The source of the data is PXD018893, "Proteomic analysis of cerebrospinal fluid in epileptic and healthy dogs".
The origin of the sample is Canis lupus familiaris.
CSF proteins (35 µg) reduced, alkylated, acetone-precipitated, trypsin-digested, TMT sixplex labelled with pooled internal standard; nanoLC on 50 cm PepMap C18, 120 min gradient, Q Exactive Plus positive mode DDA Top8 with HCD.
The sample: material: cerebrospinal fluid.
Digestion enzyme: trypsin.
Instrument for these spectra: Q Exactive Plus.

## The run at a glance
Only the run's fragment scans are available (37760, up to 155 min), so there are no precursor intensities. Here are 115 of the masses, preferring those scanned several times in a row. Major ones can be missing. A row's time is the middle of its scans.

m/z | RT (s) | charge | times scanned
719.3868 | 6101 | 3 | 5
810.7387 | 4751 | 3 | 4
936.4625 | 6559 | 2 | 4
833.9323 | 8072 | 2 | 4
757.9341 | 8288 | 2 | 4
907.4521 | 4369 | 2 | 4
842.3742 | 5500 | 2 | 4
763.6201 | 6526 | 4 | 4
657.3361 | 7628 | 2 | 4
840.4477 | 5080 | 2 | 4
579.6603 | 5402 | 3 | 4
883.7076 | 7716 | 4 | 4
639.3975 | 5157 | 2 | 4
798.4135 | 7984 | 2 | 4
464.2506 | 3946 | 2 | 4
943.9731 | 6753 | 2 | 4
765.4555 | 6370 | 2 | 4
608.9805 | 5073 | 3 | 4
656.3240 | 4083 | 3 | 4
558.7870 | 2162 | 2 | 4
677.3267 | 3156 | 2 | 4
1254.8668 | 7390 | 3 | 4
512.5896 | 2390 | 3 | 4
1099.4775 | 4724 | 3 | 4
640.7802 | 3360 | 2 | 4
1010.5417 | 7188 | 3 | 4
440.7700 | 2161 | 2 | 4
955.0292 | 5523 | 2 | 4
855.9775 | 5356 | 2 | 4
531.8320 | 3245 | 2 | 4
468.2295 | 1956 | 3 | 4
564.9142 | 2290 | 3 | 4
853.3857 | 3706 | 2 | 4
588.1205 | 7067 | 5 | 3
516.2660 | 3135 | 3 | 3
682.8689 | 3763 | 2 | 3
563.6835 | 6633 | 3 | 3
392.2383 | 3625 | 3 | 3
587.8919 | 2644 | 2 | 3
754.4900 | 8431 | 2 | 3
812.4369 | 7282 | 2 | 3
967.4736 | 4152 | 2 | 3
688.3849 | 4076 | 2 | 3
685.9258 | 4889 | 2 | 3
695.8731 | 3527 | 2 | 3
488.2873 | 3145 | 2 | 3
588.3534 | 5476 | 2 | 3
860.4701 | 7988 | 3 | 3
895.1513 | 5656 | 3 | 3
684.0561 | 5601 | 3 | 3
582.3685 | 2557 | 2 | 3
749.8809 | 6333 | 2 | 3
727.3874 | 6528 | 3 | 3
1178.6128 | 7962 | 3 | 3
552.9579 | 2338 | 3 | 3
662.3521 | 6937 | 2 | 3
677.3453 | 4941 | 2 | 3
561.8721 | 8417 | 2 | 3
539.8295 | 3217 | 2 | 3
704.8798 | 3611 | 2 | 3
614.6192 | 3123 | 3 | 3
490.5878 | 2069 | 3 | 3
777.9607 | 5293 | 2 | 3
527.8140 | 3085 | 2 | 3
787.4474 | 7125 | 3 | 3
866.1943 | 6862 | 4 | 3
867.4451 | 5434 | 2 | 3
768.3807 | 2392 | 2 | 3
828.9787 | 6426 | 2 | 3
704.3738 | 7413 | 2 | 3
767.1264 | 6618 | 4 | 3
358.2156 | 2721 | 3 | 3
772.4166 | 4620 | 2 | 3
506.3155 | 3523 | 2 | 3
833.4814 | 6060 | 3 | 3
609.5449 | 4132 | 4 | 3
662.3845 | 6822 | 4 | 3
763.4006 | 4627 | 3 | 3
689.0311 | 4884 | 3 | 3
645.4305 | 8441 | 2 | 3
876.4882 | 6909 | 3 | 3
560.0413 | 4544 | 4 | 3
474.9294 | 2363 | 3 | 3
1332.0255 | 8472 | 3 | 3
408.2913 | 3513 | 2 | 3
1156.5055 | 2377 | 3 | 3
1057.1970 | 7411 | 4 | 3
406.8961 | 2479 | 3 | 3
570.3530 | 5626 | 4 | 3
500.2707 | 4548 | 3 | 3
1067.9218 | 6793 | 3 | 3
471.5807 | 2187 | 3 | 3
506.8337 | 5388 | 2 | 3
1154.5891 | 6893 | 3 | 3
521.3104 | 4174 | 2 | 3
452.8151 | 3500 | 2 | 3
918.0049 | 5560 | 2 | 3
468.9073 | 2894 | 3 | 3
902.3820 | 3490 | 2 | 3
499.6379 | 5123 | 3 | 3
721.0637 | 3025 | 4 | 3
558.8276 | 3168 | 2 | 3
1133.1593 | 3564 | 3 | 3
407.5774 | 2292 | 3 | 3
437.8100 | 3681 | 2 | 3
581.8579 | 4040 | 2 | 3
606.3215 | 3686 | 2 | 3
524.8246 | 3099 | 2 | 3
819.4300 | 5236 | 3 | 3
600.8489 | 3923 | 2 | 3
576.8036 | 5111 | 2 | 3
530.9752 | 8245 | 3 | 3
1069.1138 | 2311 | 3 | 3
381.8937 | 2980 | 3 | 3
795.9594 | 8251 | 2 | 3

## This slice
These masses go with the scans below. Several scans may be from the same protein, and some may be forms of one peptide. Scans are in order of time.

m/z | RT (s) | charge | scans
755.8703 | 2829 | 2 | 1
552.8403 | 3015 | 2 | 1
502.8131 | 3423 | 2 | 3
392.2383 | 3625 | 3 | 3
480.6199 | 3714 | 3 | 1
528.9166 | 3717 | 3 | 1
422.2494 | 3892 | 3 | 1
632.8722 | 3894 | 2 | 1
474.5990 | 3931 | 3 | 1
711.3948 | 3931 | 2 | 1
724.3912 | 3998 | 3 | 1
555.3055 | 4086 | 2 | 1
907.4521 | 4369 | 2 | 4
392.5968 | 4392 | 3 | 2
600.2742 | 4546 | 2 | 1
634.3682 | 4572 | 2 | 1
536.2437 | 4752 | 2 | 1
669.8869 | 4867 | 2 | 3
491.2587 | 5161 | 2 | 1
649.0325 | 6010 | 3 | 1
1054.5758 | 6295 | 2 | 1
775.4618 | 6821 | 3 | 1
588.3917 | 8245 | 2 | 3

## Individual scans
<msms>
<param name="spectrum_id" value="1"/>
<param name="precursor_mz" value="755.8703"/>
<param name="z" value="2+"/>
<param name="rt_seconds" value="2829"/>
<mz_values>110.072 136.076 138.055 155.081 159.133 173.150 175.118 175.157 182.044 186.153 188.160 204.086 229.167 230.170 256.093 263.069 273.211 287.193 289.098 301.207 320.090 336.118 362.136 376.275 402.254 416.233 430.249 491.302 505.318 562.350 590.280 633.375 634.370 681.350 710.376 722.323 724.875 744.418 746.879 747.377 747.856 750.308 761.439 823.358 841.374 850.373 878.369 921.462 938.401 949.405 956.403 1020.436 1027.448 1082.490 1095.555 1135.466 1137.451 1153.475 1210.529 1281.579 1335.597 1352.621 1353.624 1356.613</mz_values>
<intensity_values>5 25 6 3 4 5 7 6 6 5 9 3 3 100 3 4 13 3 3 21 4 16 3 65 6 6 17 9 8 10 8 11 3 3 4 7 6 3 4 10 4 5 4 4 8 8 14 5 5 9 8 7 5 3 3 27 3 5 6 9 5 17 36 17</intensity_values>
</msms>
Peak annotations:
  230.17 cleaved tag
  376.28 y1
  1135.47 b8
  301.21 b1
  430.25 b2
  878.37 b5
  273.21 a1
  633.38 y4
  949.41 b6
  491.30 y2
  590.28 b3
  850.37 a5
  1020.44 b7
  402.25 a2
  1210.53 y8
  750.31 b4
  921.46 y6
  761.44 y5
Peptide call: [TMT6plex]-AEC[Carbamidomethyl]C[Carbamidomethyl]QAADK[TMT6plex], 0.99

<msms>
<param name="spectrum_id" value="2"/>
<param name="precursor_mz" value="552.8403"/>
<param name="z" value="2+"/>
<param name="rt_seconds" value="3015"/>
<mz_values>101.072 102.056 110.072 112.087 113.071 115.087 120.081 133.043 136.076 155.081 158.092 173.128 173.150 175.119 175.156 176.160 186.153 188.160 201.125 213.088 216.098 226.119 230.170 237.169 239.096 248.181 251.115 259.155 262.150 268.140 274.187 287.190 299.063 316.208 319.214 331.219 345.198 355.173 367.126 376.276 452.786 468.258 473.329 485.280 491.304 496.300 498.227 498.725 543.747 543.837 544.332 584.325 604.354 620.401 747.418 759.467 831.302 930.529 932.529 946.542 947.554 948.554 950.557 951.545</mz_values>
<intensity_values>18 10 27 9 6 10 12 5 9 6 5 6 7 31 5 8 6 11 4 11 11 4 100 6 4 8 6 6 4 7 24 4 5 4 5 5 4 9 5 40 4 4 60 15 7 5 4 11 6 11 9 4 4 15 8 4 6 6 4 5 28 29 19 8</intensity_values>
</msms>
Peak annotations:
  230.17 cleaved tag
  473.33 y2
  376.28 y1
  101.07 Q immonium
  485.28 b4
  620.40 y3
  120.08 F immonium
  543.84 parent-H2O²⁺
  112.09 R-NH3 immonium
  544.33 parent-NH3²⁺
  173.13 a2
  496.30 y6²⁺
  452.79 y5²⁺
  468.26 b4-NH3
  201.13 b2
  759.47 y4-NH3
Peptide call: LSQRFPK[TMT6plex], 0.95

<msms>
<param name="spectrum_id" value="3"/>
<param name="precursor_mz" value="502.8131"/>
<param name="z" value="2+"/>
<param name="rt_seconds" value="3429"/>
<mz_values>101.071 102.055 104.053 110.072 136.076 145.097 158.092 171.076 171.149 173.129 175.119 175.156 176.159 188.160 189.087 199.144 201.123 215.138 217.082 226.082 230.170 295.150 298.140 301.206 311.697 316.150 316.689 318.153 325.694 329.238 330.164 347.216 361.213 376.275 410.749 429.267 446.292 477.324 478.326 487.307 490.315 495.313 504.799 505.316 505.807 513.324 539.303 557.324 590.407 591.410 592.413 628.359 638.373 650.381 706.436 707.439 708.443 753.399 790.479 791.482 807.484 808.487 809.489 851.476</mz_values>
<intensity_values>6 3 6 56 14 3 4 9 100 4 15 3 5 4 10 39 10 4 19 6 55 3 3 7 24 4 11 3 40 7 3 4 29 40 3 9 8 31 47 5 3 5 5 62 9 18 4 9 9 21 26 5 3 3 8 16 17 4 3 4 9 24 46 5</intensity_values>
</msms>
Peak annotations:
  171.15 a2
  230.17 cleaved tag
  376.28 y1
  199.14 b2
  477.32 y2
  590.41 y3
  316.15 int. VTD
  330.16 int. TDL
  298.14 int. VTD-H2O
Peptide call: VVTDLTK[TMT6plex], 0.90

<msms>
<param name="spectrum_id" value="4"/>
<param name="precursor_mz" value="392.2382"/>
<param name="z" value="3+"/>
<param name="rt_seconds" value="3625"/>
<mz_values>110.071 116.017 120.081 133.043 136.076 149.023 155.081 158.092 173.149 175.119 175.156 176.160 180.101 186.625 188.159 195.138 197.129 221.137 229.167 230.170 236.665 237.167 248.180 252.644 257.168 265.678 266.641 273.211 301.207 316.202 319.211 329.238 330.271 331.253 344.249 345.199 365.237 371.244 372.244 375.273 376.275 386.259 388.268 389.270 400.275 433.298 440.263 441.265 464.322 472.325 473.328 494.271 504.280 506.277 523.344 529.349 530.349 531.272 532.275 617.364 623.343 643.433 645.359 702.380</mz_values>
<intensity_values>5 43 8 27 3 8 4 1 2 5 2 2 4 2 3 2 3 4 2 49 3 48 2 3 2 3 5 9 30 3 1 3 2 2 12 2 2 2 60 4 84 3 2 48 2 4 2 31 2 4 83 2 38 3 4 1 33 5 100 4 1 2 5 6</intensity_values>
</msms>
Peak annotations:
  532.28 b3
  376.28 y1
  473.33 y2
  372.24 b2
  230.17 cleaved tag
  237.17 y2²⁺
  504.28 a3
  530.35 y3
  301.21 b1
  133.04 C(cam) immonium
  344.25 a2
  273.21 a1
  702.38 b5
  645.36 b4
  155.08 int. GP
  617.36 a4
  265.68 y3²⁺
  643.43 y4
  257.17 y3-NH3²⁺
Peptide call: [TMT6plex]-AAC[Carbamidomethyl]LGPK[TMT6plex], 0.99

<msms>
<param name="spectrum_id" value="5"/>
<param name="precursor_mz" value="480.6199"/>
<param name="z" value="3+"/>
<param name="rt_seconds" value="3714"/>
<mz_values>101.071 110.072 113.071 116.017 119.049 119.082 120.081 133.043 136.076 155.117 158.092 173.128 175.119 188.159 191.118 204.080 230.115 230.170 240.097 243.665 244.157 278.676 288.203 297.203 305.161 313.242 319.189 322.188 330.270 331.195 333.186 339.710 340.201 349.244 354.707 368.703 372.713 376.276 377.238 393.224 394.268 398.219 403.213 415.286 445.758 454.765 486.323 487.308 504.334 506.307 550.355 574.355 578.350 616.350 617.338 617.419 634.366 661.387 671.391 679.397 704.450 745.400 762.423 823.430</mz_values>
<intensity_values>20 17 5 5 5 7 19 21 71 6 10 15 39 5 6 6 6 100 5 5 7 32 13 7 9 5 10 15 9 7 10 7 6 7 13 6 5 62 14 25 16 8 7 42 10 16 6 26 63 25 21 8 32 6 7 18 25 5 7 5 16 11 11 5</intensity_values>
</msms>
Peak annotations:
  230.17 cleaved tag
  504.33 y2
  376.28 y1
  487.31 y2-NH3
  133.04 C(cam) immonium
  101.07 Q immonium
  120.08 F immonium
  617.42 y3
  704.45 y4
  333.19 b3²⁺
  403.21 b5-H2O²⁺
  244.16 y2-NH3²⁺
  368.70 b4²⁺
  486.32 y2-H2O
  823.43 b5
Peptide call: FK[TMT6plex]C[Carbamidomethyl]ASLQK[TMT6plex], 0.99

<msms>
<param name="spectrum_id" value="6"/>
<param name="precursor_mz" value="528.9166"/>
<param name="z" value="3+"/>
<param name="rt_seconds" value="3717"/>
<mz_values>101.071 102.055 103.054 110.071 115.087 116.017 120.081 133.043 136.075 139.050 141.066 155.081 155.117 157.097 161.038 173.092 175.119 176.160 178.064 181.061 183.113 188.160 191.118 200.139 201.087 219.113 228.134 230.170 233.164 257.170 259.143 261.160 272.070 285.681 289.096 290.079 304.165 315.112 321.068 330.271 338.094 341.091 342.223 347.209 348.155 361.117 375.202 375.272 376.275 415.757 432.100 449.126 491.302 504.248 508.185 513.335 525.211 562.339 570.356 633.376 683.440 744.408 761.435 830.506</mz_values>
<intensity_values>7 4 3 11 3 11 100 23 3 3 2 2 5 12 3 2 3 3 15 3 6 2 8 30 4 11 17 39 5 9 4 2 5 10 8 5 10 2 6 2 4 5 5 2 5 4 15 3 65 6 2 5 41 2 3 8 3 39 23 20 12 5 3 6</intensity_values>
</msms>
Against scan 1, the neutral mass is about 74.00 Da heavier. Recurring here: scan 1's y1, y2, y4 and y5. Moved by the same mass: scan 1's b1 to 375.20 (b4 here), b2 to 504.25 (b5 here).
Peak annotations:
  120.08 F immonium
  376.28 y1
  491.30 y2
  562.34 y3
  230.17 cleaved tag
  133.04 C(cam) immonium
  633.38 y4
  375.20 b4
  157.10 b2
  219.11 int. FA
  304.17 b3
  289.10 int. C[Carbamidomethyl]Q
  191.12 int. FA-CO
  101.07 Q immonium
  321.07 int. C[Carbamidomethyl]C[Carbamidomethyl]
  449.13 int. C[Carbamidomethyl]C[Carbamidomethyl]Q
  744.41 y5-NH3
  272.07 int. EC[Carbamidomethyl]-H2O
  348.16 int. FAE
  290.08 int. EC[Carbamidomethyl]
  201.09 int. AE
  102.06 E immonium
  361.12 int. AEC[Carbamidomethyl]
  761.44 y5
  508.19 int. FAEC[Carbamidomethyl]
  347.21 a4
  504.25 b5
  173.09 int. AE-CO
Peptide call: GVFAEC[Carbamidomethyl]C[Carbamidomethyl]QAADK[TMT6plex], 0.99

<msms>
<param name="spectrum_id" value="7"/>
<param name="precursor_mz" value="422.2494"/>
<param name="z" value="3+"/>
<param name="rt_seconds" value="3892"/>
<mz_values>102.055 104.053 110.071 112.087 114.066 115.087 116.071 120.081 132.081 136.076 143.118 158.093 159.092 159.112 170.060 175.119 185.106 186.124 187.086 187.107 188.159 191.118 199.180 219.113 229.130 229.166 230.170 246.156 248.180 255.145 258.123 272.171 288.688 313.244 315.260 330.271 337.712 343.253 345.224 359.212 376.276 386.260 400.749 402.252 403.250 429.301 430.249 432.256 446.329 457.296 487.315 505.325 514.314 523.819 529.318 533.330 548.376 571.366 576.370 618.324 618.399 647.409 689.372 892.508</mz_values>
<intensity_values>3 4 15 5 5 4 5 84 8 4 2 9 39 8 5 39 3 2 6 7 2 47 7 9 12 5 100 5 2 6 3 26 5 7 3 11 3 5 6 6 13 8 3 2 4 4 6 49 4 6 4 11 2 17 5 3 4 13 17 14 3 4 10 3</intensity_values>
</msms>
Peak annotations:
  230.17 cleaved tag
  120.08 F immonium
  432.26 y4
  191.12 a2
  159.09 W immonium
  175.12 y1
  576.37 b3
  523.82 y7²⁺
  229.13 y2-NH3
  689.37 y6
  158.09 y1-NH3
  219.11 b2
  159.11 int. SV-CO
  187.11 int. SV
  345.22 y3
  288.69 b3²⁺
  112.09 R-NH3 immonium
  246.16 y2
  647.41 b4
  429.30 int. K[TMT6plex]A
  548.38 a3
  258.12 int. AW
Peptide call: AFK[TMT6plex]AWSVAR, 0.99

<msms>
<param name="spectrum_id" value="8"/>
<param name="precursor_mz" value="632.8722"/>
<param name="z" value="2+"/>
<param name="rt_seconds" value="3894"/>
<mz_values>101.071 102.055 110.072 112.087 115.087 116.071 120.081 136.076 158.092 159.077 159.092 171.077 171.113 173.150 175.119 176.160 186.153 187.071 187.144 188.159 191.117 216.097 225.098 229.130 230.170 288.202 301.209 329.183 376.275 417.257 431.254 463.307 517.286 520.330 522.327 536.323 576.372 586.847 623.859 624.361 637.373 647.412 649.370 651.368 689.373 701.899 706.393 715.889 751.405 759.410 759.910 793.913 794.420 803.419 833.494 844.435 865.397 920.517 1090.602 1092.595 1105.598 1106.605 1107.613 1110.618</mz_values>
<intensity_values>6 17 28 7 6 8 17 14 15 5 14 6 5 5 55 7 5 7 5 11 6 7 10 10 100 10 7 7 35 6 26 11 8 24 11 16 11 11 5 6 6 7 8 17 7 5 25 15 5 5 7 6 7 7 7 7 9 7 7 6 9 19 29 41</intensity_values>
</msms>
The same neutral mass as scan 7, at another charge and at about the same time. Recurring here: scan 7's b3, b4, y1 and y6.
Peak annotations:
  230.17 cleaved tag
  175.12 y1
  120.08 F immonium
  158.09 y1-NH3
  159.09 W immonium
  576.37 b3
  229.13 y2-NH3
  112.09 R-NH3 immonium
  689.37 y6
  647.41 b4
  833.49 b5
  920.52 b6
  191.12 a2
  624.36 parent-NH3²⁺
  623.86 parent-H2O²⁺
Peptide call: AFK[TMT6plex]AWSVAR, 0.98

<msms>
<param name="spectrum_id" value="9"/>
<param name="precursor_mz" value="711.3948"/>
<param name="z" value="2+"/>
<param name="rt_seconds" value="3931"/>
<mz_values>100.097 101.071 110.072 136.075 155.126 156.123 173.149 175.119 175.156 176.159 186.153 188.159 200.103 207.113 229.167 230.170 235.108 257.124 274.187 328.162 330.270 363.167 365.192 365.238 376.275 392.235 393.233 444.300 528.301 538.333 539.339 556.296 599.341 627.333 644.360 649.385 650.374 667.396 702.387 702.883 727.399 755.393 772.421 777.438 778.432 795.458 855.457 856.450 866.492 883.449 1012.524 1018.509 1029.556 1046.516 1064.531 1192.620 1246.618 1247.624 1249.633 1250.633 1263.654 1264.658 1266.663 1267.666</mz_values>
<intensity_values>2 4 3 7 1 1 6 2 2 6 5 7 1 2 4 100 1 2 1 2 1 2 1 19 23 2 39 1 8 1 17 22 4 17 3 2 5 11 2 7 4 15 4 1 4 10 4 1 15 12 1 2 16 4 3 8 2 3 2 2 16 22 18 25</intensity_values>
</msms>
Peak annotations:
  230.17 cleaved tag
  393.23 b1
  376.28 y1
  556.30 b2
  365.24 a1
  539.34 y2
  627.33 b3
  1029.56 y6
  755.39 b4
  866.49 y5
  883.45 b5
  667.40 y3
  795.46 y4
  528.30 a2
  136.08 Y immonium
  702.88 parent-NH3²⁺
  650.37 y3-NH3
  599.34 a3
  101.07 Q immonium
  1046.52 b6
  778.43 y4-NH3
  727.40 a4
  855.46 a5
  257.12 int. QQ
  207.11 int. YA-CO
  328.16 int. AQQ
  363.17 int. YAQ
  649.39 y3-H2O
  702.39 parent-H2O²⁺
  1012.52 y6-NH3
  200.10 int. AQ
  235.11 int. YA
Peptide call: [TMT6plex]-YYAQQYK[TMT6plex], 0.99

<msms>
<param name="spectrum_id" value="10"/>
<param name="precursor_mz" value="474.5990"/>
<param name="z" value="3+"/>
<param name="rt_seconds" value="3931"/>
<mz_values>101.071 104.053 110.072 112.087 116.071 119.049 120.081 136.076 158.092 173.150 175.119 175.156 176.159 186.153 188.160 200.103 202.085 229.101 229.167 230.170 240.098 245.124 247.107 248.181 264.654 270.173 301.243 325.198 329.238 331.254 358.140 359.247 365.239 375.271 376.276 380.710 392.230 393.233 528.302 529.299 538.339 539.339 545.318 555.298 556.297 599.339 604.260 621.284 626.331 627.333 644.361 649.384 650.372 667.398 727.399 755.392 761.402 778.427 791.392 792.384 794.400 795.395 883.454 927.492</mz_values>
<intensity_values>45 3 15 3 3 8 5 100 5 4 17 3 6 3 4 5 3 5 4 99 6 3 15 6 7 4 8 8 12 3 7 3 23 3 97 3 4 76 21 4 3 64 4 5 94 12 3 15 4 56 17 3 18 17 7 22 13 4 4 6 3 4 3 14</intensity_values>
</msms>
The same neutral mass as scan 9, in a different charge state and at about the same time. Recurring here: that scan's b1, b2, b3, b4, b5, y1, y2 and y3.
Peak annotations:
  136.08 Y immonium
  230.17 cleaved tag
  376.28 y1
  556.30 b2
  393.23 b1
  539.34 y2
  627.33 b3
  101.07 Q immonium
  365.24 a1
  755.39 b4
  528.30 a2
  650.37 y3-NH3
  667.40 y3
  599.34 a3
  727.40 a4
  200.10 int. AQ
  778.43 y4-NH3
  270.17 y2²⁺
  359.25 y1-NH3
  649.38 y3-H2O
  883.45 b5
Peptide call: [TMT6plex]-YYAQQYK[TMT6plex], 0.99

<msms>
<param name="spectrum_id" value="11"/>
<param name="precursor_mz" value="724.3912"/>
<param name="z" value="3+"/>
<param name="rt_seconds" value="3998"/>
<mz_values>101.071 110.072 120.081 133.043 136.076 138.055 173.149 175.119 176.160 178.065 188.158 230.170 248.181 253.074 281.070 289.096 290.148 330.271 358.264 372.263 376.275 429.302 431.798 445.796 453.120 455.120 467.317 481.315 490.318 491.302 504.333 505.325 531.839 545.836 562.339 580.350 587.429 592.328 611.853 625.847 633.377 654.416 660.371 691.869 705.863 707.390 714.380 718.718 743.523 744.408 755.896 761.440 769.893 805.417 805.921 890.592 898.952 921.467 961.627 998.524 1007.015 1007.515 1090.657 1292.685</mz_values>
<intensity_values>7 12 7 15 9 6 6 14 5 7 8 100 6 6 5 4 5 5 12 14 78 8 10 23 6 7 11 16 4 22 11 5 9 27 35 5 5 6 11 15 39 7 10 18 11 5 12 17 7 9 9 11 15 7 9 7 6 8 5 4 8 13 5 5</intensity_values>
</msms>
Relative to scan 6, this peptide measures about 586.42 Da heavier. Shared peaks include that scan's y1, y2, y3, y4 and y5. Shifted by that mass: that scan's b2 to 743.52 (b3 here), b3 to 890.59 (b4 here), b4 to 961.63 (b5 here), b5 to 1090.66 (b6 here).
Peak annotations:
  230.17 cleaved tag
  376.28 y1
  633.38 y4
  562.34 y3
  545.84 b6²⁺
  445.80 b4²⁺
  491.30 y2
  718.72 parent-NH3³⁺
  481.32 b5²⁺
  133.04 C(cam) immonium
  769.89 b9²⁺
  625.85 b7²⁺
  372.26 b3²⁺
  358.26 y1-H2O
  705.86 b8²⁺
  761.44 y5
  744.41 y5-NH3
  805.92 b10²⁺+i
  921.47 y6
  101.07 Q immonium
  890.59 b4
  805.42 b10²⁺
  120.08 F immonium
  743.52 b3
  1090.66 b6
  961.63 b5
  587.43 b1
  289.10 int. C[Carbamidomethyl]Q
Peptide call: [TMT6plex]-K[TMT6plex]GVFAEC[Carbamidomethyl]C[Carbamidomethyl]QAADK[TMT6plex], 0.99

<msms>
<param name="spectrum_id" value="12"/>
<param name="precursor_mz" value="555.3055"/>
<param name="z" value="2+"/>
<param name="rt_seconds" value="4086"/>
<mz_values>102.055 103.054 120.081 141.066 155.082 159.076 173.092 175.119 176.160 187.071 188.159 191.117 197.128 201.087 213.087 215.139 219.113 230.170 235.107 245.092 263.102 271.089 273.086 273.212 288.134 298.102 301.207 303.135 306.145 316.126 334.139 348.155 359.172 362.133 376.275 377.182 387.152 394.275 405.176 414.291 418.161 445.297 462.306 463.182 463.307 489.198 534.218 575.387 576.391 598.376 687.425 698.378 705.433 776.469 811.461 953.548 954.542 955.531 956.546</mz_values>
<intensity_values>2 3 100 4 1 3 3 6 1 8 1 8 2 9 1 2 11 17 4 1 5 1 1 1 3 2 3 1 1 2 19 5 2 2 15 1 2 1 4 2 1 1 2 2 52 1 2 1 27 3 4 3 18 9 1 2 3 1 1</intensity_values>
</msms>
Peak annotations:
  120.08 F immonium
  463.31 y2
  576.39 y3
  334.14 b3
  705.43 y4
  230.17 cleaved tag
  376.28 y1
  219.11 int. FA
  776.47 y5
  201.09 int. AE
  191.12 int. FA-CO
  187.07 b2
  348.16 int. FAE
  263.10 int. DF
  235.11 int. DF-CO
  405.18 b4
  687.43 y4-H2O
  159.08 a2
  173.09 int. AE-CO
  102.06 E immonium
  316.13 b3-H2O
  534.22 b5
  463.18 int. DFAE
  306.15 a3
  377.18 a4
  445.30 y2-H2O
Peptide call: ADFAEISK[TMT6plex], 0.99

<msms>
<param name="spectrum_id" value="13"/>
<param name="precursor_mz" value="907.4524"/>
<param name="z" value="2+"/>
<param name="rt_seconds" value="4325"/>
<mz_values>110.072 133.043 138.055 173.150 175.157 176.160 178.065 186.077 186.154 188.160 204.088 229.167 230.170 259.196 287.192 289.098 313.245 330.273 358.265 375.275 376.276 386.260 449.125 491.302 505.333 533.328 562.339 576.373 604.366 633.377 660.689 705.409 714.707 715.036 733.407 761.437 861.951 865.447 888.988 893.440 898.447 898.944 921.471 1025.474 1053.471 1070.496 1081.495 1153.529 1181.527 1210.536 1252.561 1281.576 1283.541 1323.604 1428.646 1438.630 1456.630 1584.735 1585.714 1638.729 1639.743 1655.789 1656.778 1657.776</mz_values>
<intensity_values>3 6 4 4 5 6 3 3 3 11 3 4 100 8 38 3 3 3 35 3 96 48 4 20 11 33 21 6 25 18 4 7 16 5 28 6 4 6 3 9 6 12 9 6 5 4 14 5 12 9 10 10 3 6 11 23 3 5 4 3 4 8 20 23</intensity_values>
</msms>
Compared with scan 6, the neutral mass is about 229.16 Da heavier. Recurring here: scan 6's y1, y2, y3, y4 and y5. Shifted by that mass: scan 6's b2 to 386.26, b3 to 533.33, b4 to 604.37, b5 to 733.41.
Peak annotations:
  230.17 cleaved tag
  376.28 y1
  386.26 b2
  287.19 b1
  358.27 a2
  533.33 b3
  733.41 b5
  604.37 b4
  1438.63 b11
  562.34 y3
  491.30 y2
  633.38 y4
  1081.50 y7
  1181.53 b8
  898.94 parent-NH3²⁺
  505.33 a3
  1428.65 y10
  1281.58 y9
  1252.56 b9
  893.44 b6
  1210.54 y8
  921.47 y6
  259.20 a1
  705.41 a5
  1025.47 a7
  761.44 y5
  865.45 a6
  1323.60 b10
  576.37 a4
  898.45 parent-H2O²⁺
  133.04 C(cam) immonium
  1053.47 b7
  1153.53 a8
  449.13 int. C[Carbamidomethyl]C[Carbamidomethyl]Q
  289.10 int. C[Carbamidomethyl]Q
Peptide call: [TMT6plex]-GVFAEC[Carbamidomethyl]C[Carbamidomethyl]QAADK[TMT6plex], 0.99

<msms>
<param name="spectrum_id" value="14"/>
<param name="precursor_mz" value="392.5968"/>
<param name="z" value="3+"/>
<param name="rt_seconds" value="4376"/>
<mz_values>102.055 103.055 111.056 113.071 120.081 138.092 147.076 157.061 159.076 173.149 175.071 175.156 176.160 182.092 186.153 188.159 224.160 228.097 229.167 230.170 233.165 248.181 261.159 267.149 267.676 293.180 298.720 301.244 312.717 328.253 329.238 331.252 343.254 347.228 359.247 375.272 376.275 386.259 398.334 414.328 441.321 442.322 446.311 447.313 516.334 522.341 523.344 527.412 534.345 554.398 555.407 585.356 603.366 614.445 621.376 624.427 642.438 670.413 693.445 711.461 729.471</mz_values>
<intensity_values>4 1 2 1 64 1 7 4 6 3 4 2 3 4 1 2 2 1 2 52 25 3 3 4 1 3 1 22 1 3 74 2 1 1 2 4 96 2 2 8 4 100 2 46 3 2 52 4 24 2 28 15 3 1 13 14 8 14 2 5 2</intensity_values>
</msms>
Peak annotations:
  442.32 b2
  376.28 y1
  329.24 b1
  230.17 cleaved tag
  447.31 y2
  555.41 b3
  534.35 y3
  301.24 a1
  624.43 b4-H2O
  621.38 y4
  642.44 b4
  414.33 a2
  147.08 int. SS-CO
  159.08 int. SA
  711.46 b5-H2O
  527.41 a3
  175.07 int. SS
  157.06 int. SS-H2O
  516.33 y3-H2O
  603.37 y4-H2O
  359.25 y1-NH3
  729.47 b5
  224.16 y2²⁺
  614.45 a4
  267.68 y3²⁺
Peptide call: [TMT6plex]-VLLSSAK[TMT6plex], 0.99

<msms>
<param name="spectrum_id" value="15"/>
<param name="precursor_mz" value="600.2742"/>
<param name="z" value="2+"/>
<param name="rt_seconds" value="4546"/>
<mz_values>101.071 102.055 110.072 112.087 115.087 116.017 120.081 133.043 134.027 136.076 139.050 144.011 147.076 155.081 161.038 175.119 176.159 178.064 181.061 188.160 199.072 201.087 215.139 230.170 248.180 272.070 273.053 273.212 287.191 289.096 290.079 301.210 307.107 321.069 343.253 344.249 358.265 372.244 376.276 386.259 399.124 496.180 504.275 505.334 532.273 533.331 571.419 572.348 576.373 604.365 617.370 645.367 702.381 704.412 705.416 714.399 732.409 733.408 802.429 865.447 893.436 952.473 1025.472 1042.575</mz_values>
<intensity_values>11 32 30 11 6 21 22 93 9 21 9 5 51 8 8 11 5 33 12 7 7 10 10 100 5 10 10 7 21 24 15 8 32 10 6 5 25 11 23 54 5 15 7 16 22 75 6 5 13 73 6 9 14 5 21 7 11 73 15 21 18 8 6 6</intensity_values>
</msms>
Compared with scan 13, this peptide measures about 614.36 Da lighter. The peaks in common include that scan's b1, b2, b3, b4, b5 and b6. Shifted by that mass: scan 13's y5 to 147.08 (y1 here), y6 to 307.11 (y2 here).
Peak annotations:
  230.17 cleaved tag
  133.04 C(cam) immonium
  533.33 b3
  604.37 b4
  733.41 b5
  386.26 b2
  147.08 y1
  102.06 E immonium
  307.11 y2
  358.27 a2
  289.10 y2-H2O
  120.08 F immonium
  865.45 a6
  287.19 b1
  705.42 a5
  893.44 b6
  505.33 a3
  290.08 y2-NH3
  576.37 a4
  101.07 Q immonium
Peptide call: [TMT6plex]-GVFAEC[Carbamidomethyl]C[Carbamidomethyl]Q, 0.99

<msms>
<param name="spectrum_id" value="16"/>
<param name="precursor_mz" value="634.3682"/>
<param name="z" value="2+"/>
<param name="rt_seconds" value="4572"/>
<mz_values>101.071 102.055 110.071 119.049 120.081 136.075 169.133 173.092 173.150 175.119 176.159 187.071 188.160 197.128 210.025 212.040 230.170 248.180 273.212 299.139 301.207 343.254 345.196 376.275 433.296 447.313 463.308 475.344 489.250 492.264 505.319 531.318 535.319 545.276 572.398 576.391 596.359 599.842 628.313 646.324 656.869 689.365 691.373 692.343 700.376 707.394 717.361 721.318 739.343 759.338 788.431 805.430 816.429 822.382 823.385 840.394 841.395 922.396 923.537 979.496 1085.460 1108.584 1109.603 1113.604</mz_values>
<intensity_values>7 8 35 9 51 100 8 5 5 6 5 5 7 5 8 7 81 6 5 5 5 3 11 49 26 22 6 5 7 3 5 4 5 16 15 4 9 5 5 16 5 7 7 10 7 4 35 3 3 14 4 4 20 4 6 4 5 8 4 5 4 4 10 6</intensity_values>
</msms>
Peak annotations:
  230.17 cleaved tag
  120.08 F immonium
  376.28 y1
  345.20 b1
  692.34 b4
  102.06 E immonium
  463.31 y2
  576.39 y3
  805.43 b5
  923.54 y6
  492.26 b2
Peptide call: [TMT6plex]-DFAEISK[TMT6plex], 0.45; something else, 0.55

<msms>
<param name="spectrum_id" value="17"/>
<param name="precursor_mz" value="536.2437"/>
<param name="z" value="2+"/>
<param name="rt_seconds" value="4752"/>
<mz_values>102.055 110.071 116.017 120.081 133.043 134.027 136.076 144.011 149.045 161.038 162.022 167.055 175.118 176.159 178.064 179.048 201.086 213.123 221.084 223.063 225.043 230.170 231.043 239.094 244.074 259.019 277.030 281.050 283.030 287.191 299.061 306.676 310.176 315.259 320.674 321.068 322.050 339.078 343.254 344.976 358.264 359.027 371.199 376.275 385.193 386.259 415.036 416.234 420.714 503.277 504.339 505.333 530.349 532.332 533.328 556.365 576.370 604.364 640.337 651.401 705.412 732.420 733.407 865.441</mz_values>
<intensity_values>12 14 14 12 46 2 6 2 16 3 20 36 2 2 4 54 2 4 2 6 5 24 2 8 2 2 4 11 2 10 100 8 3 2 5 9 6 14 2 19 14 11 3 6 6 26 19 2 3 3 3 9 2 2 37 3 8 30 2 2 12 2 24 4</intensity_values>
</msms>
Against scan 15, the neutral mass is about 128.06 Da lighter. Recurring here: that scan's b1, b2, b3, b4 and b5. Moved by the same mass: scan 15's y2 to 179.05 (y1 here).
Peak annotations:
  179.05 y1
  133.04 C(cam) immonium
  533.33 b3
  604.36 b4
  386.26 b2
  230.17 cleaved tag
  733.41 b5
  339.08 y2
  358.26 a2
  102.06 E immonium
  705.41 a5
  120.08 F immonium
  287.19 b1
  505.33 a3
  321.07 y2-H2O
  576.37 a4
  161.04 y1-H2O
Peptide call: [TMT6plex]-GVFAEC[Carbamidomethyl]C[Carbamidomethyl], 0.99

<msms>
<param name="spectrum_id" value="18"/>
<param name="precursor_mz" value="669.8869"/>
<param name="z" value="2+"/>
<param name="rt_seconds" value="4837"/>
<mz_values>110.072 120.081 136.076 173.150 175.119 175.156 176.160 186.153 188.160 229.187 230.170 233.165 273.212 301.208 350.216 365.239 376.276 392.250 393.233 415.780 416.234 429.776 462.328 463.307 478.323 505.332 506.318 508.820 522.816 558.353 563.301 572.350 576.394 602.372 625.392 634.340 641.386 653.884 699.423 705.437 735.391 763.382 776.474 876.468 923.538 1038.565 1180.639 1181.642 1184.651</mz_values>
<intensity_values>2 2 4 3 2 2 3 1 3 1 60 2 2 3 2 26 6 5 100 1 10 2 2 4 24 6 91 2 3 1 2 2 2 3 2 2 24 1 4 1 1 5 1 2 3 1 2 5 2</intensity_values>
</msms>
Against scan 12, the neutral mass is about 229.16 Da heavier. Recurring here: scan 12's y1, y2, y3, y4 and y5. Shifted by that mass: scan 12's b2 to 416.23, b3 to 563.30, b4 to 634.34, b5 to 763.38.
Peak annotations:
  230.17 cleaved tag
  416.23 b2
  376.28 y1
  763.38 b5
  463.31 y2
  923.54 y6
  301.21 b1
  576.39 y3
  634.34 b4
  273.21 a1
  876.47 b6
  563.30 b3
  120.08 F immonium
  776.47 y5
  1038.57 y7
  705.44 y4
  735.39 a5
Peptide call: [TMT6plex]-ADFAEISK[TMT6plex], 0.90

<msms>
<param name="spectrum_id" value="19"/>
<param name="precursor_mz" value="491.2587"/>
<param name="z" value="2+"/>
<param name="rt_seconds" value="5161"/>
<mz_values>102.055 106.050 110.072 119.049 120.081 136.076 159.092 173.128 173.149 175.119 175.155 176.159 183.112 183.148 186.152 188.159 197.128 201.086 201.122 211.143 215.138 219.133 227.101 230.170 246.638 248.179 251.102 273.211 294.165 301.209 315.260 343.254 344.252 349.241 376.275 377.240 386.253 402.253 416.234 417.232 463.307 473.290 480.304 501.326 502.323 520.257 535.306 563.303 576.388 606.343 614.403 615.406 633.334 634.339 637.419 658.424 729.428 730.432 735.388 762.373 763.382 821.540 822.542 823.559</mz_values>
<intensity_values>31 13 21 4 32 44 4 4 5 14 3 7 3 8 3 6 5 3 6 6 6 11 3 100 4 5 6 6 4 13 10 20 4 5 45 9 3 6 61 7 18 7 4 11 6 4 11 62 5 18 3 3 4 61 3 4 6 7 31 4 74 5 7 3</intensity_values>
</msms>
Compared with scan 18, this peptide measures about 357.26 Da lighter. Shared peaks include that scan's b1, b2, b3, b4 and b5. Moved by the same mass: that scan's y2 to 106.05 (y1 here), y3 to 219.13 (y2 here).
Peak annotations:
  230.17 cleaved tag
  763.38 b5
  563.30 b3
  416.23 b2
  634.34 b4
  120.08 F immonium
  102.06 E immonium
  735.39 a5
  606.34 a4
  301.21 b1
  106.05 y1
  535.31 a3
  219.13 y2
  201.12 y2-H2O
  273.21 a1
Peptide call: [TMT6plex]-ADFAEIS, 0.98

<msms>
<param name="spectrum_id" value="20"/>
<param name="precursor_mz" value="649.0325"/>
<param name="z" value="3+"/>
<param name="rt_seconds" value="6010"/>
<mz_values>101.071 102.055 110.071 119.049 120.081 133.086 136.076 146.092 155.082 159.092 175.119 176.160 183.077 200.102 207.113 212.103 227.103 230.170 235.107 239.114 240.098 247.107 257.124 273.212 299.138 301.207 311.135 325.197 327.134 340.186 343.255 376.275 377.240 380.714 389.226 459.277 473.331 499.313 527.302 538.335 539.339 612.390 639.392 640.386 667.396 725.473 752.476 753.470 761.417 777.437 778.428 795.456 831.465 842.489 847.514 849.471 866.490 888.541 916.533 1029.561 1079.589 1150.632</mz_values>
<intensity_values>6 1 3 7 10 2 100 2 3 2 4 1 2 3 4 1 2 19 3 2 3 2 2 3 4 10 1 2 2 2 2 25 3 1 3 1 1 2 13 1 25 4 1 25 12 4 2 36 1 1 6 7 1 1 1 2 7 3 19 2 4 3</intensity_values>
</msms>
Relative to scan 10, the neutral mass is about 523.30 Da heavier. The peaks in common include scan 10's y1, y2 and y3. Moved by the same mass: scan 10's b1 to 916.53 (b6 here), b2 to 1079.59 (b7 here), b3 to 1150.63 (b8 here).
Peak annotations:
  136.08 Y immonium
  753.47 b5
  640.39 b4
  539.34 y2
  376.28 y1
  230.17 cleaved tag
  916.53 b6
  527.30 b3
  667.40 y3
  301.21 b1
  795.46 y4
  866.49 y5
  101.07 Q immonium
  778.43 y4-NH3
  299.14 int. YY-CO
  725.47 a5
  207.11 int. YA-CO
  612.39 a4
  1079.59 b7
  200.10 int. AQ
  888.54 a6
  235.11 int. YA
  273.21 a1
  1150.63 b8
  340.19 int. PEL
  327.13 int. YY
  227.10 int. PE
  257.12 int. QQ
  1029.56 y6
  849.47 y5-NH3
  102.06 E immonium
Peptide call: [TMT6plex]-APELLYYAQQYK[TMT6plex], 0.99

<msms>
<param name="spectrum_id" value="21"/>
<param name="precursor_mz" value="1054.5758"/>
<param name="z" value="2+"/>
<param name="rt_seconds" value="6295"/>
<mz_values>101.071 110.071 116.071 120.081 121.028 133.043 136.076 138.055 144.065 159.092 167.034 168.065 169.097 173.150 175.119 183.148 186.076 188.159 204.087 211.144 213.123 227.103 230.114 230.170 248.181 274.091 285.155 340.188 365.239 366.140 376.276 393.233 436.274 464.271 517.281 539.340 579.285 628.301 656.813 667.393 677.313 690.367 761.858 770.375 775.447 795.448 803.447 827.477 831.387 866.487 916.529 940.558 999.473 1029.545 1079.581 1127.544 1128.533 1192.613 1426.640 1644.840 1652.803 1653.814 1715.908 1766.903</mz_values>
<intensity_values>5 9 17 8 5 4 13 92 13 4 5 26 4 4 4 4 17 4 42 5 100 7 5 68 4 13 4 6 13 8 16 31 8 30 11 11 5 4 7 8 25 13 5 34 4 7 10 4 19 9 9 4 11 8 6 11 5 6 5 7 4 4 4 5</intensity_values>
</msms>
Compared with scan 20, the neutral mass is about 163.06 Da heavier. Recurring here: scan 20's y1, y2, y3, y4, y5 and y6. Shifted by that mass: that scan's b1 to 464.27 (b2 here), b3 to 690.37 (b4 here), b4 to 803.45 (b5 here), b5 to 916.53 (b6 here), b6 to 1079.58 (b7 here).
Peak annotations:
  230.17 cleaved tag
  393.23 b1
  464.27 b2
  376.28 y1
  365.24 a1
  136.08 Y immonium
  690.37 b4
  539.34 y2
  803.45 b5
  916.53 b6
  866.49 y5
  436.27 a2
  1029.55 y6
  667.39 y3
  795.45 y4
  1079.58 b7
  1192.61 y7
  101.07 Q immonium
  775.45 a5
  1715.91 y12
Peptide call: [TMT6plex]-YAPELLYYAQQYK[TMT6plex], 0.99

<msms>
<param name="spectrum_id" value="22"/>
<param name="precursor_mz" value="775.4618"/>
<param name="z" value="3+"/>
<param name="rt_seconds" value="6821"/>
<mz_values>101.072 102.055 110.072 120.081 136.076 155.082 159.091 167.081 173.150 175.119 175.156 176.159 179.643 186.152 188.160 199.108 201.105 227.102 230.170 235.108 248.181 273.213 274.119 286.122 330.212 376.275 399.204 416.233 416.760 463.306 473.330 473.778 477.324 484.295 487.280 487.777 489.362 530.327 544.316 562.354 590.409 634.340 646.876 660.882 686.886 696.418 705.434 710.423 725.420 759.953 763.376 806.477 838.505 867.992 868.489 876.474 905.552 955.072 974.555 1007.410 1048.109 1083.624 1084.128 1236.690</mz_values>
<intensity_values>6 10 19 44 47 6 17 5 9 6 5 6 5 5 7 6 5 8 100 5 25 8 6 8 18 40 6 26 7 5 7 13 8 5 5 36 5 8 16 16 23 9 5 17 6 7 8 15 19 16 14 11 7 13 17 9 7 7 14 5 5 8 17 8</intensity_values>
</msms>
Compared with scan 18, the neutral mass is about 985.60 Da heavier. The peaks in common include scan 18's b2, b4, b5, b6 and y1.
Peak annotations:
  230.17 cleaved tag
  120.08 F immonium
  376.28 y1
  416.23 b2
  590.41 y3
  868.49 b12²⁺+i
  660.88 b8²⁺
  759.95 b10²⁺
  710.42 b9²⁺
  763.38 b5
  867.99 b12²⁺
  806.48 y5
  102.06 E immonium
  634.34 b4
  876.47 b6
  477.32 y2
  273.21 a1
  705.43 y4
  905.55 y6
  955.07 y13²⁺
Peptide call: [TMT6plex]-ADFAEISK[TMT6plex]VVTDLTK[TMT6plex], 0.99

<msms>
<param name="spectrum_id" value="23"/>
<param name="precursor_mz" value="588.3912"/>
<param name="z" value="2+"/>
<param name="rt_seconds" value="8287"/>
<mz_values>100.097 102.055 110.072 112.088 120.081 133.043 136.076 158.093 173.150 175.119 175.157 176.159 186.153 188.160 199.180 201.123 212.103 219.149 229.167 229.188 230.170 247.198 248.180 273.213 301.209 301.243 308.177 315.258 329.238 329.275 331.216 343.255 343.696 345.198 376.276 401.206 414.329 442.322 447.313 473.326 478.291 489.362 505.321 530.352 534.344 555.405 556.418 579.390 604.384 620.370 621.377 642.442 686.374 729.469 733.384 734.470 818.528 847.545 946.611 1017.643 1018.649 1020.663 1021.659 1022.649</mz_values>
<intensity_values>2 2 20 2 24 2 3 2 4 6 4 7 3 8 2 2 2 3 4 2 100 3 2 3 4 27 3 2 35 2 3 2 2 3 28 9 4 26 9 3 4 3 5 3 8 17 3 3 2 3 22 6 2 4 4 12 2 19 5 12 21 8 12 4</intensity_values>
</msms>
The same neutral mass as scan 14, at another charge, but 65 min later. The peaks in common include that scan's b2, b3, b4, b5, y1, y2, y3 and y4.
Peak annotations:
  230.17 cleaved tag
  329.24 b1
  376.28 y1
  301.24 a1
  442.32 b2
  621.38 y4
  847.55 y6
  555.41 b3
  447.31 y2
  534.34 y3
  642.44 b4
  414.33 a2
  729.47 b5
  579.39 parent-H2O²⁺
Peptide call: [TMT6plex]-VLLSSAK[TMT6plex], 0.99

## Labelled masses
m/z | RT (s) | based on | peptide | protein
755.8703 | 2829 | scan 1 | [TMT6plex]-AEC[Carbamidomethyl]C[Carbamidomethyl]QAADK[TMT6plex] | ALB
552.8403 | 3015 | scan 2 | LSQRFPK[TMT6plex] | ALB
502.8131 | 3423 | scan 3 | VVTDLTK[TMT6plex] | ALB
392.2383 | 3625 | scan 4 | [TMT6plex]-AAC[Carbamidomethyl]LGPK[TMT6plex] | ALB
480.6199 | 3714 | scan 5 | FK[TMT6plex]C[Carbamidomethyl]ASLQK[TMT6plex] | ALB
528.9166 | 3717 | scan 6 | GVFAEC[Carbamidomethyl]C[Carbamidomethyl]QAADK[TMT6plex] | ALB
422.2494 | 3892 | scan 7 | AFK[TMT6plex]AWSVAR | ALB
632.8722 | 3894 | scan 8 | AFK[TMT6plex]AWSVAR | ALB
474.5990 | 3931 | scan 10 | [TMT6plex]-YYAQQYK[TMT6plex] | ALB
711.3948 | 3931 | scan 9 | [TMT6plex]-YYAQQYK[TMT6plex] | ALB
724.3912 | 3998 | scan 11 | [TMT6plex]-K[TMT6plex]GVFAEC[Carbamidomethyl]C[Carbamidomethyl]QAADK[TMT6plex] | ALB
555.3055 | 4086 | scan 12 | ADFAEISK[TMT6plex] | ALB
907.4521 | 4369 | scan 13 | [TMT6plex]-GVFAEC[Carbamidomethyl]C[Carbamidomethyl]QAADK[TMT6plex] | ALB
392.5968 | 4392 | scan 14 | [TMT6plex]-VLLSSAK[TMT6plex] | ALB
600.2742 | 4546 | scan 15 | [TMT6plex]-GVFAEC[Carbamidomethyl]C[Carbamidomethyl]Q | ALB
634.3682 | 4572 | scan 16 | [TMT6plex]-DFAEISK[TMT6plex] (only a guess) | ALB, if the peptide is right
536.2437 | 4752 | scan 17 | [TMT6plex]-GVFAEC[Carbamidomethyl]C[Carbamidomethyl] | ALB
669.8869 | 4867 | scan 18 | [TMT6plex]-ADFAEISK[TMT6plex] | ALB
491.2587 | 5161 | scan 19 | [TMT6plex]-ADFAEIS | ALB
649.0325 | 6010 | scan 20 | [TMT6plex]-APELLYYAQQYK[TMT6plex] | ALB
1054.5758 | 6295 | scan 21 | [TMT6plex]-YAPELLYYAQQYK[TMT6plex] | ALB
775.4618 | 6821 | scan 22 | [TMT6plex]-ADFAEISK[TMT6plex]VVTDLTK[TMT6plex] | ALB
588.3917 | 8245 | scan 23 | [TMT6plex]-VLLSSAK[TMT6plex] | ALB

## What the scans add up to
- Scans 1, 2, 3, 4, 5, 6, 7, 8, 9, 10, 11, 12, 13, 14, 15, 17, 18, 19, 20, 21, 22 and 23: 17 peptides of Albumin (ALB, P49822). These scans cover residues 174-205, 213-219, 222-229 and 234-264 of its 608 residues. Scan 16 may belong here too.